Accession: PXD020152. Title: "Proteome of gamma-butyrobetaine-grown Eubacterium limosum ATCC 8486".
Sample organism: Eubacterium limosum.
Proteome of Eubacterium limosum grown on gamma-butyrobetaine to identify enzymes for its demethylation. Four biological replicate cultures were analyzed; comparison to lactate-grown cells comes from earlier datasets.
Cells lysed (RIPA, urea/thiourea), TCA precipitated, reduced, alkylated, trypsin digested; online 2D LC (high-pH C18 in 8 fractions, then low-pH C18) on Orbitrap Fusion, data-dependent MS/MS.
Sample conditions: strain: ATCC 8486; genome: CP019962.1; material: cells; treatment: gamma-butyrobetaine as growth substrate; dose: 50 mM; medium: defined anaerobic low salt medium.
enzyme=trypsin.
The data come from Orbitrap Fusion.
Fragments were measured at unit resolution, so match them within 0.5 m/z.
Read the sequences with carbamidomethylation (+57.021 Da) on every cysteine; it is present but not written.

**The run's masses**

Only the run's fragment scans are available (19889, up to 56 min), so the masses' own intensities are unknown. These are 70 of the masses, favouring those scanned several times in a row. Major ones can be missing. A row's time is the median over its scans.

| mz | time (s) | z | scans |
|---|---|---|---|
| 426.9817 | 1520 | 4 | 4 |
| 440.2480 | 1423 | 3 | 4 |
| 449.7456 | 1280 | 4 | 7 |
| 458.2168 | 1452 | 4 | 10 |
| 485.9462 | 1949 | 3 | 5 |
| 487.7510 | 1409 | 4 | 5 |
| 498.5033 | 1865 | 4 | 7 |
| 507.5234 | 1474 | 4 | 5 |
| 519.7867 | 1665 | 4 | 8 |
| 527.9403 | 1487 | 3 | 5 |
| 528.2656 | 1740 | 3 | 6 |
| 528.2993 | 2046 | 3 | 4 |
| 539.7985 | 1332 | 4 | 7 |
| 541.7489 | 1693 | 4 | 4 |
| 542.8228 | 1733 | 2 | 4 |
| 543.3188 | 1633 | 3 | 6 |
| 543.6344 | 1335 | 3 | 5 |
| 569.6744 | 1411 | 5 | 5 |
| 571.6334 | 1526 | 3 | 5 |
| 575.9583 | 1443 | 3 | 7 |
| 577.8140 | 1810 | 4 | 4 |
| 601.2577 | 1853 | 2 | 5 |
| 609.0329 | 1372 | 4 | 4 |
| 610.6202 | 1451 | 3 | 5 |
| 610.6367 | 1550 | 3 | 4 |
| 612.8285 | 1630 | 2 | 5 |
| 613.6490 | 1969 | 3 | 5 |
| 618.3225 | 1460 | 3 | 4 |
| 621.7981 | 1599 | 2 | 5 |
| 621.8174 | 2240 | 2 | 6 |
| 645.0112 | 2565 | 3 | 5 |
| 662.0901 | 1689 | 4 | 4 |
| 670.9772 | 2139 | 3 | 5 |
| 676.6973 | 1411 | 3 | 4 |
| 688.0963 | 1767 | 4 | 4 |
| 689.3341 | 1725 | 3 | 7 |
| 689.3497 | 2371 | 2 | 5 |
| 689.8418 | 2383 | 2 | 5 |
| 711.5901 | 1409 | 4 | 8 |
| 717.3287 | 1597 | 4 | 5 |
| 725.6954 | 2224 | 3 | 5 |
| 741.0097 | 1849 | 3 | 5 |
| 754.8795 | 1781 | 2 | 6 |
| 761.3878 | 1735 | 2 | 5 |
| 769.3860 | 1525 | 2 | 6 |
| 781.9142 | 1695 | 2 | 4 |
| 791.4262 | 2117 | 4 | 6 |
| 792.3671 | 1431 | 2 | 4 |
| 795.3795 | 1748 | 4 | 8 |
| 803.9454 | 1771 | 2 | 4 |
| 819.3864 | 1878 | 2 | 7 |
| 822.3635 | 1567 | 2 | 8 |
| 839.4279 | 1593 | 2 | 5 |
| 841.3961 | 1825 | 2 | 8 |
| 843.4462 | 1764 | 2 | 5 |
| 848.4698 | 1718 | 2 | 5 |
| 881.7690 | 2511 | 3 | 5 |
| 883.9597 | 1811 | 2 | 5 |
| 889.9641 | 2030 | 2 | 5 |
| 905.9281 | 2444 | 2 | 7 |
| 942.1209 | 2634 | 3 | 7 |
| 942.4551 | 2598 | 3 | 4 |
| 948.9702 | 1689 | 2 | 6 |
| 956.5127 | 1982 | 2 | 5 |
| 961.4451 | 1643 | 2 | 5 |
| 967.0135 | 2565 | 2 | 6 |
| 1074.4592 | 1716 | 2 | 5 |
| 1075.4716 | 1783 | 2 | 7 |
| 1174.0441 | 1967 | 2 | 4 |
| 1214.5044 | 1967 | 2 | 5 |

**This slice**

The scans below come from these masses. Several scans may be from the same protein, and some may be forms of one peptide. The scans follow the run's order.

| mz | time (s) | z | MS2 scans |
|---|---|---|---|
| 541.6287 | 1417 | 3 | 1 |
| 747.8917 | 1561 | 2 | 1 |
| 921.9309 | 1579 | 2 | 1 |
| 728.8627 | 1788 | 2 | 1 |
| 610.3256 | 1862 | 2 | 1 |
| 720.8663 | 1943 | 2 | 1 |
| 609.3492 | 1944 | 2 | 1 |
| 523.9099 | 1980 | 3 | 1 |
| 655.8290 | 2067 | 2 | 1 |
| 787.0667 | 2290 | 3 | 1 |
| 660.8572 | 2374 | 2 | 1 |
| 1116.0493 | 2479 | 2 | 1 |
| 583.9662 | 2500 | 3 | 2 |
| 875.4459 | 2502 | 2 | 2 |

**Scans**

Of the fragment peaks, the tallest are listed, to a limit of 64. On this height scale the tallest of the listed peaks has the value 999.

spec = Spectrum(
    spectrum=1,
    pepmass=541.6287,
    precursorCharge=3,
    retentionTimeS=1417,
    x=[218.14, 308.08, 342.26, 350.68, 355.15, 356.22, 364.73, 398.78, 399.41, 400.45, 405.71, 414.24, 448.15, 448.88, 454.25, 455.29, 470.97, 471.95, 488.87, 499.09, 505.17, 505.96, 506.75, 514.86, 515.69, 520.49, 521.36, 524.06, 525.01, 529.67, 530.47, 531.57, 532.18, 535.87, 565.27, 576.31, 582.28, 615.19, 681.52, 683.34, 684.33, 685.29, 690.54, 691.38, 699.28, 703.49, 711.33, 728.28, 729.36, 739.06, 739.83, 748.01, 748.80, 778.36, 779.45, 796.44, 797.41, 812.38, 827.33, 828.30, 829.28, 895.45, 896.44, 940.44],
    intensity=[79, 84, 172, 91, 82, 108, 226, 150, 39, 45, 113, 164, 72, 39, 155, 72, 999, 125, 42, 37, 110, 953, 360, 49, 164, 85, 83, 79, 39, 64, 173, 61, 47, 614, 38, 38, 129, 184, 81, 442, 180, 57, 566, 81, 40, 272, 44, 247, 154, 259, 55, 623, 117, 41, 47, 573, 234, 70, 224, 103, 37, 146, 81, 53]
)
Peaks accounted for:
218.14 → y2
308.08 → b5++
342.26 → y6++
355.15 → y3
364.73 → b6++
398.78 → y7++
414.24 → b7++
448.15 → y8++
454.25 → y4
470.97 → b8++
505.17 → y9++
535.87 → precursor-H2O+++
565.27 → y5-NH3
582.28 → y5
615.19 → b5
681.52 → y12-H2O++
683.34 → y6
684.33 → y6 iso1
690.54 → y12++
703.49 → b12++
711.33 → b6-NH3
728.28 → b6
729.36 → b6 iso1
739.06 → b13++ or y13-H2O++
748.01 → y13++
778.36 → y7-H2O
796.44 → y7
797.41 → y7 iso1
827.33 → b7
828.30 → b7 iso1
895.45 → y8
896.44 → y8 iso1
940.44 → b8
Sequence: KDPNCLVLTQVHAK
Confidence in the match: secure

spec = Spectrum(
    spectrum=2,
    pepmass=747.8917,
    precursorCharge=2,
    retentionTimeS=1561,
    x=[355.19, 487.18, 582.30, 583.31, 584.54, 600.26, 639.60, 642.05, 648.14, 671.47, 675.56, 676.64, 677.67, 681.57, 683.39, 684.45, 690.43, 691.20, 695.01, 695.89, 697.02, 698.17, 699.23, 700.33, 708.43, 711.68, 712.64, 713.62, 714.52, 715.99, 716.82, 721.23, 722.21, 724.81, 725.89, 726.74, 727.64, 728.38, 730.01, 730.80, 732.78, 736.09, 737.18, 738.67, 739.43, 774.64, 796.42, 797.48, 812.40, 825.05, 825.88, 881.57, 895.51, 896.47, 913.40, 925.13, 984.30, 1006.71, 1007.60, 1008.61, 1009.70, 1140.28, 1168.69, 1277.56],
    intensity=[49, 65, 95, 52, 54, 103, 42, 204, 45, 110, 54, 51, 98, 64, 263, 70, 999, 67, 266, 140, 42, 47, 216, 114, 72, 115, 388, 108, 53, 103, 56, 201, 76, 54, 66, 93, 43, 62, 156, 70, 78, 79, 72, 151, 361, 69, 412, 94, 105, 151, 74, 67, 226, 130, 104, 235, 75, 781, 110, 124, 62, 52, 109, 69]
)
Relative to scan 1, the neutral mass is about 128.10 Da lighter. Shared peaks include that scan's y3, y5, y6, y7, y8 and y12++. Shifted by that mass: scan 1's b5 to 487.18 (b4 here), b6 to 600.26 (b5 here), b7 to 699.23 (b6 here), b8 to 812.40 (b7 here).
Peaks accounted for:
355.19 → y3
487.18 → b4
582.30 → y5
600.26 → b5
642.05 → y11++
683.39 → y6
684.45 → y6 iso1
690.43 → y12++
699.23 → b6
700.33 → b6 iso1
796.42 → y7
797.48 → y7 iso1
812.40 → b7
895.51 → y8
896.47 → y8 iso1
913.40 → b8
1008.61 → y9
1009.70 → y9 iso1
1168.69 → y10
1277.56 → b11
Sequence: DPNCLVLTQVHAK
Confidence in the match: secure

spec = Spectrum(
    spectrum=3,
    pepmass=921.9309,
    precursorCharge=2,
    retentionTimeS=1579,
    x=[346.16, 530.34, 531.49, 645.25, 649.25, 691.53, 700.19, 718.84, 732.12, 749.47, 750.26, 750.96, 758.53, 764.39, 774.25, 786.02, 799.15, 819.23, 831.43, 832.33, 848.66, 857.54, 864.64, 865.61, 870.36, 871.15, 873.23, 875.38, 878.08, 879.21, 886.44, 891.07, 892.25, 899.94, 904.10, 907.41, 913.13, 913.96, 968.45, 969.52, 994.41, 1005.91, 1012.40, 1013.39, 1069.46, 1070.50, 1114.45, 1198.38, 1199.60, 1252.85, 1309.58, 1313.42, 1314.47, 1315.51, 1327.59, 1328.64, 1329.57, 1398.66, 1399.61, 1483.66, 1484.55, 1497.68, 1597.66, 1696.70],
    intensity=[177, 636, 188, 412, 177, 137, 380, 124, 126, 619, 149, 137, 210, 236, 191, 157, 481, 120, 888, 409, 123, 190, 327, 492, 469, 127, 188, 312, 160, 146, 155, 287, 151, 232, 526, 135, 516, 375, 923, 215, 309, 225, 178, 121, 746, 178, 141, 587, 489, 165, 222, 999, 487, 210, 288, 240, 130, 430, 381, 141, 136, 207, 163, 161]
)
Peaks accounted for:
346.16 → b3
530.34 → y6
531.49 → y6 iso1
645.25 → b6 or y7
700.19 → y14++
749.47 → y15++
774.25 → b7 or y8
799.15 → y16++
831.43 → y9
832.33 → y9 iso1
864.64 → y17++
875.38 → b8
913.13 → precursor-H2O++
968.45 → y10
969.52 → y10 iso1
994.41 → b9-H2O
1012.40 → b9
1013.39 → b9 iso1
1069.46 → y11
1070.50 → y11 iso1
1198.38 → y12 or b11
1309.58 → y13-H2O
1313.42 → b12
1314.47 → b12 iso1
1327.59 → y13
1328.64 → y13 iso1
1398.66 → y14
1399.61 → y14 iso1
1483.66 → b14
1484.55 → b14 iso1
1497.68 → y15
1597.66 → b16
1696.70 → b17
Sequence: DMVVAEETHGEDGLGGVK
Confidence in the match: secure

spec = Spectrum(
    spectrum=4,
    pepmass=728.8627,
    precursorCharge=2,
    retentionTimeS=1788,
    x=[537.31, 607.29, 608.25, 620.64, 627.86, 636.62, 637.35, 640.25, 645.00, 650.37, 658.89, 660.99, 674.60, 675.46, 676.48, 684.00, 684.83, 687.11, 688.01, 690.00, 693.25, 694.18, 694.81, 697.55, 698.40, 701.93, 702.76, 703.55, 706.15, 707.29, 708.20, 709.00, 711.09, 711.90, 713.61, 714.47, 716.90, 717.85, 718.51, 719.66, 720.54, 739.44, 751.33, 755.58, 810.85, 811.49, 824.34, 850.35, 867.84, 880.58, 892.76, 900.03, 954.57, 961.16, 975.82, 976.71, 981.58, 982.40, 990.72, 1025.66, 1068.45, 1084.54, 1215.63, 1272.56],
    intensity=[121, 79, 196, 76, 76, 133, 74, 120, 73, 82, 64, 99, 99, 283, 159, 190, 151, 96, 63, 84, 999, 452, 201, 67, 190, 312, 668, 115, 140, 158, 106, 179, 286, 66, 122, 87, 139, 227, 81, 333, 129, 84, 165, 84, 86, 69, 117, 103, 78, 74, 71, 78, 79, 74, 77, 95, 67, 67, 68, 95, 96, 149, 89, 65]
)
Peaks accounted for:
537.31 → y5
607.29 → b6
608.25 → y11++
693.25 → y13++
706.15 → b7
719.66 → precursor-H2O++
751.33 → y7
850.35 → y8
981.58 → y9
1068.45 → y10
1215.63 → y11
1272.56 → y12
Sequence: AIGM[Oxidation]SMVDVGGIYK
Confidence in the match: uncertain
Alternatives: AIGMSM[Oxidation]VDVGGIYK, uncertain
The doubt is over which residue is modified.

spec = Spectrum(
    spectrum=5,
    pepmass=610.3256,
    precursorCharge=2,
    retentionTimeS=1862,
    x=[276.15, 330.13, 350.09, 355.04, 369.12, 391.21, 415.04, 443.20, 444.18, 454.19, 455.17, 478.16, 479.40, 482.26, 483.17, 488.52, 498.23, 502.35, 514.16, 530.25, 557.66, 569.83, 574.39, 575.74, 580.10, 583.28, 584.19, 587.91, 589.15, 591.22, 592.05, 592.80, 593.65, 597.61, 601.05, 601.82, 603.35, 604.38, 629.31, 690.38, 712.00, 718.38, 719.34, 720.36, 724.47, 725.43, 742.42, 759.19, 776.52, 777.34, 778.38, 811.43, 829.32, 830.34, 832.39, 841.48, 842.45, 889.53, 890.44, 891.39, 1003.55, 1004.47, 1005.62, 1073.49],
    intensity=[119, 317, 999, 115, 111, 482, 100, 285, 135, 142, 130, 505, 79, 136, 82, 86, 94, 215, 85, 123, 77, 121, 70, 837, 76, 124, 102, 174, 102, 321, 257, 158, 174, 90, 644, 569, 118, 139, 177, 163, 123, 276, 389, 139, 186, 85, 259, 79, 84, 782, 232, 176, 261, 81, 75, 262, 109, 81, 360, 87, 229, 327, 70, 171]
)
Peaks accounted for:
276.15 → y2
330.13 → b3
391.21 → y3
443.20 → b4
478.16 → y4
502.35 → y9++ or a5
530.25 → b5
574.39 → y5-NH3
591.22 → y5
601.05 → precursor-H2O++
629.31 → b6
690.38 → y6
724.47 → b7-H2O
725.43 → b7-H2O iso1
742.42 → b7
777.34 → y7
778.38 → y7 iso1
811.43 → b8-H2O
829.32 → b8
830.34 → b8 iso1
890.44 → y8
891.39 → y8 iso1
1003.55 → y9
1073.49 → b10
Sequence: TDIISVLSN[Deamidated]EK
Confidence in the match: secure

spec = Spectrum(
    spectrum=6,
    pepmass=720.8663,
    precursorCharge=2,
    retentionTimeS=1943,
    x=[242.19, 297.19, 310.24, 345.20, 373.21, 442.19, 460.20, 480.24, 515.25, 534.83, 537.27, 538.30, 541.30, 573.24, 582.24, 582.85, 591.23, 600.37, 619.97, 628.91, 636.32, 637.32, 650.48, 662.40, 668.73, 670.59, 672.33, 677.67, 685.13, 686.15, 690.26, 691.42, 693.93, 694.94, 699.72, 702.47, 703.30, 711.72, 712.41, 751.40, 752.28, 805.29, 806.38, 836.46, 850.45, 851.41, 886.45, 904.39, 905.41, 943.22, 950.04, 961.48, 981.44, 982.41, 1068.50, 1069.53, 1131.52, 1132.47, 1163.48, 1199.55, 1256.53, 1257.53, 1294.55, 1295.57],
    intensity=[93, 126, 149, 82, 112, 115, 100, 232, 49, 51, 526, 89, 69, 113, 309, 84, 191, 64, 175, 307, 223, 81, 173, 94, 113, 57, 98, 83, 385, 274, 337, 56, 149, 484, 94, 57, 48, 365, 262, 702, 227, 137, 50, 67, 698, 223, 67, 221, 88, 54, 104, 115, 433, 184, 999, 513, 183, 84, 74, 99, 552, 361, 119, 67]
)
Peaks accounted for:
242.19 → b3
310.24 → y2
345.20 → a4
373.21 → b4
442.19 → b5-H2O
460.20 → b5
480.24 → y4
534.83 → y10++
537.27 → y5
538.30 → y5 iso1
573.24 → b6-H2O
591.23 → b6
600.37 → y11++
628.91 → y12++
636.32 → y6
637.32 → y6 iso1
672.33 → b7-H2O
685.13 → y13++
690.26 → b7
691.42 → b7 iso1
711.72 → precursor-H2O++
751.40 → y7
752.28 → y7 iso1
805.29 → b8
806.38 → b8 iso1
850.45 → y8
851.41 → y8 iso1
886.45 → b9-H2O
904.39 → b9
905.41 → b9 iso1
961.48 → b10
981.44 → y9
982.41 → y9 iso1
1068.50 → y10
1069.53 → y10 iso1
1131.52 → b12
1132.47 → b12 iso1
1199.55 → y11
1256.53 → y12
1257.53 → y12 iso1
1294.55 → b13
1295.57 → b13 iso1
Sequence: AIGMSMVDVGGIYK
Confidence in the match: secure

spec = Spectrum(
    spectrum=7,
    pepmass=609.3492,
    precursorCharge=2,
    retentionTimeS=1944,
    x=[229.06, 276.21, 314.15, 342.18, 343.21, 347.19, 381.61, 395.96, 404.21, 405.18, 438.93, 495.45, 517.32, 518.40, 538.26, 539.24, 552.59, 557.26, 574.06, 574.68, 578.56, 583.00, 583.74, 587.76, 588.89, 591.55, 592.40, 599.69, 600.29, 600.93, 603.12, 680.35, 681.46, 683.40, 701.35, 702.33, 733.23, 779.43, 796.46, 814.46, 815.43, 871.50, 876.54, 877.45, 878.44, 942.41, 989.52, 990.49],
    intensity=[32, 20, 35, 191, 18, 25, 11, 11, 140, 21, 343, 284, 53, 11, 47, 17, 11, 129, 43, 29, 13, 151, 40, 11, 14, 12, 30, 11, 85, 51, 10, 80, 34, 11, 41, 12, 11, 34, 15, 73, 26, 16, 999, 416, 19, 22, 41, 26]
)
Peaks accounted for:
229.06 → b2
276.21 → y2
314.15 → a3
342.18 → b3
347.19 → y3
404.21 → y4
405.18 → y4 iso1
438.93 → y8++
495.45 → y9++
517.32 → y5
518.40 → y5 iso1
538.26 → b5
539.24 → b5 iso1
600.29 → precursor-H2O++
680.35 → y6
681.46 → y6 iso1
683.40 → b6-H2O
701.35 → b6
702.33 → b6 iso1
779.43 → y7
796.46 → b7-H2O
814.46 → b7
815.43 → b7 iso1
871.50 → b8
876.54 → y8
877.45 → y8 iso1
942.41 → b9
989.52 → y9
990.49 → y9 iso1
Sequence: LDIPVYLGATR
Confidence in the match: secure

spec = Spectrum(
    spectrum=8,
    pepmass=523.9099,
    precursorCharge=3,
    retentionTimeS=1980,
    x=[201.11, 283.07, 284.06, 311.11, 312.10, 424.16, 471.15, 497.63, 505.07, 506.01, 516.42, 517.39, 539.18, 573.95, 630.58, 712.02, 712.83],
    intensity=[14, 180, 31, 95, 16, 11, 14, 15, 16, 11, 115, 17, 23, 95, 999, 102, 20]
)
Peaks accounted for:
283.07 → a2
311.11 → b2
516.42 → y7++
539.18 → b4
573.95 → y8++
630.58 → y9++
712.02 → y10++
Sequence: FYLDFHWEQER
Confidence in the match: secure

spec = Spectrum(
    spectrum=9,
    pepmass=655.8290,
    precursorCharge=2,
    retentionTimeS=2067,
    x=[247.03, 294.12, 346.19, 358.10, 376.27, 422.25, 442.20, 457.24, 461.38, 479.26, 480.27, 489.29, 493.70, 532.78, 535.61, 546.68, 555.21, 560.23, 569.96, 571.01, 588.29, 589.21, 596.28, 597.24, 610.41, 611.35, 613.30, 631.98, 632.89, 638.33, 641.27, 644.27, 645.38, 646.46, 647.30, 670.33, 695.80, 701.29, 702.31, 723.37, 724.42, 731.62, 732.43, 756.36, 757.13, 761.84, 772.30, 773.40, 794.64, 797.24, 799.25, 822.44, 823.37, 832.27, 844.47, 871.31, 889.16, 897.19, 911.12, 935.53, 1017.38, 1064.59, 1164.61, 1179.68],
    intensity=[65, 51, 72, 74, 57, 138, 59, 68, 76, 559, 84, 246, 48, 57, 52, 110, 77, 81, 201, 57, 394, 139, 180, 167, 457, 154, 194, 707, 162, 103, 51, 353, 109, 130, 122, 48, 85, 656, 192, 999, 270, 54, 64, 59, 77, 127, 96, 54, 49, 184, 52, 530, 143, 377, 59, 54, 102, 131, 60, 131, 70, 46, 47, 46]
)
Peaks accounted for:
247.03 → b2
294.12 → y2
358.10 → b3-H2O
422.25 → y4
479.26 → y5
480.27 → y5 iso1
489.29 → b4
532.78 → y10++
560.23 → a5
588.29 → b5
589.21 → b5 iso1
610.41 → y6
611.35 → y6 iso1
701.29 → b6
702.31 → b6 iso1
723.37 → y7
724.42 → y7 iso1
822.44 → y8
823.37 → y8 iso1
832.27 → b7
871.31 → b8-H2O
935.53 → y9
1017.38 → b10
1064.59 → y10
1164.61 → b11
1179.68 → y11
Sequence: MDELVLMGGAFK
Confidence in the match: secure

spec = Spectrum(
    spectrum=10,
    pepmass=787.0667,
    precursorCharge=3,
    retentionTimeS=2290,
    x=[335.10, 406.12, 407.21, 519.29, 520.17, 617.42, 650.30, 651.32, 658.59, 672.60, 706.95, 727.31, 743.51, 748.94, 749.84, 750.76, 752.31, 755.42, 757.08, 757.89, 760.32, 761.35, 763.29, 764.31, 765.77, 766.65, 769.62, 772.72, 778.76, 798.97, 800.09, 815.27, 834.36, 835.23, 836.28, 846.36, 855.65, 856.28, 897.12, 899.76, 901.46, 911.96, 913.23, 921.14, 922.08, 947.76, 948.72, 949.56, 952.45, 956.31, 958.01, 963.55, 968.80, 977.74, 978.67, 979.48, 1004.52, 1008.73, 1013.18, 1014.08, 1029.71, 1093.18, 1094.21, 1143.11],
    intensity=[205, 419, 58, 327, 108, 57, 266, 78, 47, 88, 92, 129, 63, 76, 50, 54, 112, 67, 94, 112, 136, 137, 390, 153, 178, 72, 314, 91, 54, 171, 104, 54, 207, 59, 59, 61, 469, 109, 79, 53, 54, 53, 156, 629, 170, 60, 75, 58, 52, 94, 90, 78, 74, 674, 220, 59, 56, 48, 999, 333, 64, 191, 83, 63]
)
Peaks accounted for:
335.10 → y2
406.12 → y3
407.21 → y3 iso1
519.29 → y4
520.17 → y4 iso1
650.30 → y5
651.32 → y5 iso1
706.95 → b13++
763.29 → y6 or b14++
798.97 → b15++
834.36 → y7
835.23 → y7 iso1
846.36 → b16-H2O++
855.65 → b16++
911.96 → b17-H2O++
921.14 → b17++
977.74 → b18++
1013.18 → b19++
1093.18 → b20++
Sequence: KVIIDCDPGIDDALAIMLACR
Confidence in the match: probable

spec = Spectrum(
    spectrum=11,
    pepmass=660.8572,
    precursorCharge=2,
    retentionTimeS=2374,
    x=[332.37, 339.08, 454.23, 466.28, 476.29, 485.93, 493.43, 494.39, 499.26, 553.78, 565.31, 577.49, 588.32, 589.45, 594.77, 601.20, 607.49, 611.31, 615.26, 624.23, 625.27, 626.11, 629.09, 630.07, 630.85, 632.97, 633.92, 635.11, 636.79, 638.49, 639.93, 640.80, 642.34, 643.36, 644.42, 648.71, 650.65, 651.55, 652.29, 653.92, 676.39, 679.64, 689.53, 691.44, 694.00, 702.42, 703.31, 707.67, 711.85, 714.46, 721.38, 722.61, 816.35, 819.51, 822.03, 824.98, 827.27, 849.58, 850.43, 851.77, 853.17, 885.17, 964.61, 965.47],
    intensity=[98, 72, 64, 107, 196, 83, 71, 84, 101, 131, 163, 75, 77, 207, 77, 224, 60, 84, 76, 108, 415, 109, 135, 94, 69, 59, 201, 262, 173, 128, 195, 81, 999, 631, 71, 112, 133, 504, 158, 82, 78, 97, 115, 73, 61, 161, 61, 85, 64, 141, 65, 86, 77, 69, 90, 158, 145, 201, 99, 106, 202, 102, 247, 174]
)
Peaks accounted for:
339.08 → b4-H2O
454.23 → b5-H2O
476.29 → y4
589.45 → y5
651.55 → precursor-H2O++
702.42 → y6
703.31 → y6 iso1
714.46 → b7-H2O
849.58 → y7
850.43 → y7 iso1
964.61 → y8
965.47 → y8 iso1
Sequence: EGAVDFILN[Deamidated]TLK
Confidence in the match: probable

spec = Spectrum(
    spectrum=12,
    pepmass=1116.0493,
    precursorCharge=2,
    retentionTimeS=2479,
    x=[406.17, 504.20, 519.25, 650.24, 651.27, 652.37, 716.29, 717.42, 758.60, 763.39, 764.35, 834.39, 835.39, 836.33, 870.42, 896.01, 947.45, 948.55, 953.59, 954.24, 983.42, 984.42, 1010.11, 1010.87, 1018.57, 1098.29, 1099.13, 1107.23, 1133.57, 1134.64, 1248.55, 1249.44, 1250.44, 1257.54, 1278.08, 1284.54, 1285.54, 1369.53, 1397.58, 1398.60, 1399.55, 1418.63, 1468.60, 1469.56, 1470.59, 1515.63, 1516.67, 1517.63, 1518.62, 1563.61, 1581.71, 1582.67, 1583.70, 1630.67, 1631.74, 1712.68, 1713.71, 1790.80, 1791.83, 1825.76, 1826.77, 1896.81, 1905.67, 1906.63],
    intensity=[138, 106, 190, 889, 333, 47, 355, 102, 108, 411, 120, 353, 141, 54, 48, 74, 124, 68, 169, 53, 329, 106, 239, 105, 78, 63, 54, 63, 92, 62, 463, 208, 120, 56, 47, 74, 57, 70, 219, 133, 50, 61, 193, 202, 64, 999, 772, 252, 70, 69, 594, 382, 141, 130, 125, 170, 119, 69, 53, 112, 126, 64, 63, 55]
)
Compared with scan 10, the neutral mass is about 128.09 Da lighter. Recurring here: that scan's y3, y4, y5 and y7.
Peaks accounted for:
406.17 → y3
519.25 → y4
650.24 → y5
651.27 → y5 iso1
716.29 → b6
717.42 → b6 iso1
758.60 → y14++
763.39 → y6
764.35 → y6 iso1
834.39 → y7
835.39 → y7 iso1
870.42 → b8
896.01 → y16++
947.45 → y8
948.55 → y8 iso1
953.59 → y17++
983.42 → b9
984.42 → b9 iso1
1010.11 → y18++
1018.57 → y9
1107.23 → precursor-H2O++
1133.57 → y10
1134.64 → y10 iso1
1248.55 → y11
1249.44 → y11 iso1
1284.54 → b12
1285.54 → b12 iso1
1369.53 → a13
1397.58 → b13
1398.60 → b13 iso1
1418.63 → y13
1468.60 → b14
1469.56 → b14 iso1
1515.63 → y14
1516.67 → y14 iso1
1563.61 → b15-H2O
1581.71 → b15
1582.67 → b15 iso1
1630.67 → y15
1631.74 → y15 iso1
1712.68 → b16
1713.71 → b16 iso1
1790.80 → y16
1791.83 → y16 iso1
1825.76 → b17
1826.77 → b17 iso1
1896.81 → b18
1905.67 → y17
1906.63 → y17 iso1
Sequence: VIIDCDPGIDDALAIMLACR
Confidence in the match: secure

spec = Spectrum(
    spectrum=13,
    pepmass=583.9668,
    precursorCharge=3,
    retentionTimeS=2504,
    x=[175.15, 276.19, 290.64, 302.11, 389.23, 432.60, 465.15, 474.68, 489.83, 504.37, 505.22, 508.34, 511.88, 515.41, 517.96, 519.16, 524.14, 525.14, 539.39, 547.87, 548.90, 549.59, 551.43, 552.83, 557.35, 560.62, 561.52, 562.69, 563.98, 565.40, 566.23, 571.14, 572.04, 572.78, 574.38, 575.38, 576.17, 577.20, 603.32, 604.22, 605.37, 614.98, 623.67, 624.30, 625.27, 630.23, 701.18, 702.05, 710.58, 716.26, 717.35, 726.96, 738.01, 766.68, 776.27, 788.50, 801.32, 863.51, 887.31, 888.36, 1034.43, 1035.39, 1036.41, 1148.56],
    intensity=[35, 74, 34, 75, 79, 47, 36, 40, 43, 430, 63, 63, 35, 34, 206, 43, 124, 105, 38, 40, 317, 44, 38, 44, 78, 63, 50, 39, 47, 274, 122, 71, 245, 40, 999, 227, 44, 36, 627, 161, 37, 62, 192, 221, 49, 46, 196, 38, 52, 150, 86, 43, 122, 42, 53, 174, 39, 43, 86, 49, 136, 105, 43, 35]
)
Peaks accounted for:
175.15 → y1
389.23 → y3
489.83 → y8++
504.37 → y4
517.96 → b9++
565.40 → b10-H2O++
574.38 → b10++
603.32 → y5
604.22 → y5 iso1
624.30 → b11++
701.18 → b6
702.05 → b6 iso1
716.26 → y6
717.35 → y6 iso1
738.01 → y13++ or b13++
788.50 → b14++
863.51 → y7
887.31 → b8
888.36 → b8 iso1
1034.43 → b9
1035.39 → b9 iso1
1148.56 → y10
Sequence: QFNDPVADFIVDITR
Confidence in the match: secure

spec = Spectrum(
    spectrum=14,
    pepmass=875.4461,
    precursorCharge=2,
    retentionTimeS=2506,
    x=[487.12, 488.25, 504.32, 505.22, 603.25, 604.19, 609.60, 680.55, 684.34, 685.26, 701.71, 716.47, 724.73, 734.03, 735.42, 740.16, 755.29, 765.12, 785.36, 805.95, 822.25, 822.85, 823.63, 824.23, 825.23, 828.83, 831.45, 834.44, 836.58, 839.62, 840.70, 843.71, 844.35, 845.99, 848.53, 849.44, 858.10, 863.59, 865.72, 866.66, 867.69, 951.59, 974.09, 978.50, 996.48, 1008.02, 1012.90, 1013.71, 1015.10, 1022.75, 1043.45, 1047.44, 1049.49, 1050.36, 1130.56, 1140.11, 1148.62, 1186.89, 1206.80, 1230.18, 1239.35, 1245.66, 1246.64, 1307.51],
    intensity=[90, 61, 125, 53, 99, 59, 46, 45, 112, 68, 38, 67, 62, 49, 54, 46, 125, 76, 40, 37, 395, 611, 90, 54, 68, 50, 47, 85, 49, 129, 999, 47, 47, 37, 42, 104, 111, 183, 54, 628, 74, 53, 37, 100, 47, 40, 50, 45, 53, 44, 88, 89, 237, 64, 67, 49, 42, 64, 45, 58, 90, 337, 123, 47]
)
The same neutral mass as scan 13, at another charge and at about the same time. Recurring here: scan 13's y4, y5, y6, y7 and y10.
Peaks accounted for:
487.12 → b4-H2O
504.32 → y4
603.25 → y5
684.34 → b6-NH3
716.47 → y6
755.29 → b7-NH3
863.59 → y7
866.66 → precursor-H2O++
978.50 → y8
1049.49 → y9
1050.36 → y9 iso1
1148.62 → y10
1245.66 → y11
Sequence: QFNDPVADFIVDITR
Confidence in the match: secure

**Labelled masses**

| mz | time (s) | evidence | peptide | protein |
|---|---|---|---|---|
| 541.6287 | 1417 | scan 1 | KDPNCLVLTQVHAK | Nucleoside hydrolase (A0AAC9QX41) |
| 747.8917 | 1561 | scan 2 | DPNCLVLTQVHAK | Nucleoside hydrolase (A0AAC9QX41) |
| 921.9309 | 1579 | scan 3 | DMVVAEETHGEDGLGGVK | Nucleoside hydrolase (A0AAC9QX41) |
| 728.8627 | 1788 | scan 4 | AIGM[Oxidation]SMVDVGGIYK (site uncertain) | Nucleoside hydrolase (A0AAC9QX41) |
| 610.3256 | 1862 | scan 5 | TDIISVLSN[Deamidated]EK | Nucleoside hydrolase (A0AAC9QX41) |
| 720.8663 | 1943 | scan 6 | AIGMSMVDVGGIYK | Nucleoside hydrolase (A0AAC9QX41) |
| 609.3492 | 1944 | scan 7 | LDIPVYLGATR | Nucleoside hydrolase (A0AAC9QX41) |
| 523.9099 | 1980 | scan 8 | FYLDFHWEQER | Nucleoside hydrolase (A0AAC9QX41) |
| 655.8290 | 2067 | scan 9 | MDELVLMGGAFK | Nucleoside hydrolase (A0AAC9QX41) |
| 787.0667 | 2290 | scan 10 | KVIIDCDPGIDDALAIMLACR | Nucleoside hydrolase (A0AAC9QX41) |
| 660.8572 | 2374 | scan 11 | EGAVDFILN[Deamidated]TLK | Nucleoside hydrolase (A0AAC9QX41) |
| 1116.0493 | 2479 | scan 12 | VIIDCDPGIDDALAIMLACR | Nucleoside hydrolase (A0AAC9QX41) |
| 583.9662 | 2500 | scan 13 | QFNDPVADFIVDITR | Nucleoside hydrolase (A0AAC9QX41) |
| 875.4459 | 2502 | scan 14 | QFNDPVADFIVDITR | Nucleoside hydrolase (A0AAC9QX41) |

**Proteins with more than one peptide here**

- Scans 1, 2, 3, 4, 5, 6, 7, 8, 9, 10, 11, 12, 13 and 14: 12 peptides of Nucleoside hydrolase (B2M23_17740, A0AAC9QX41). These scans cover residues 5-25, 60-70, 75-92, 103-114, 144-155, 209-234, 270-297 and 313-323 of its 327 residues.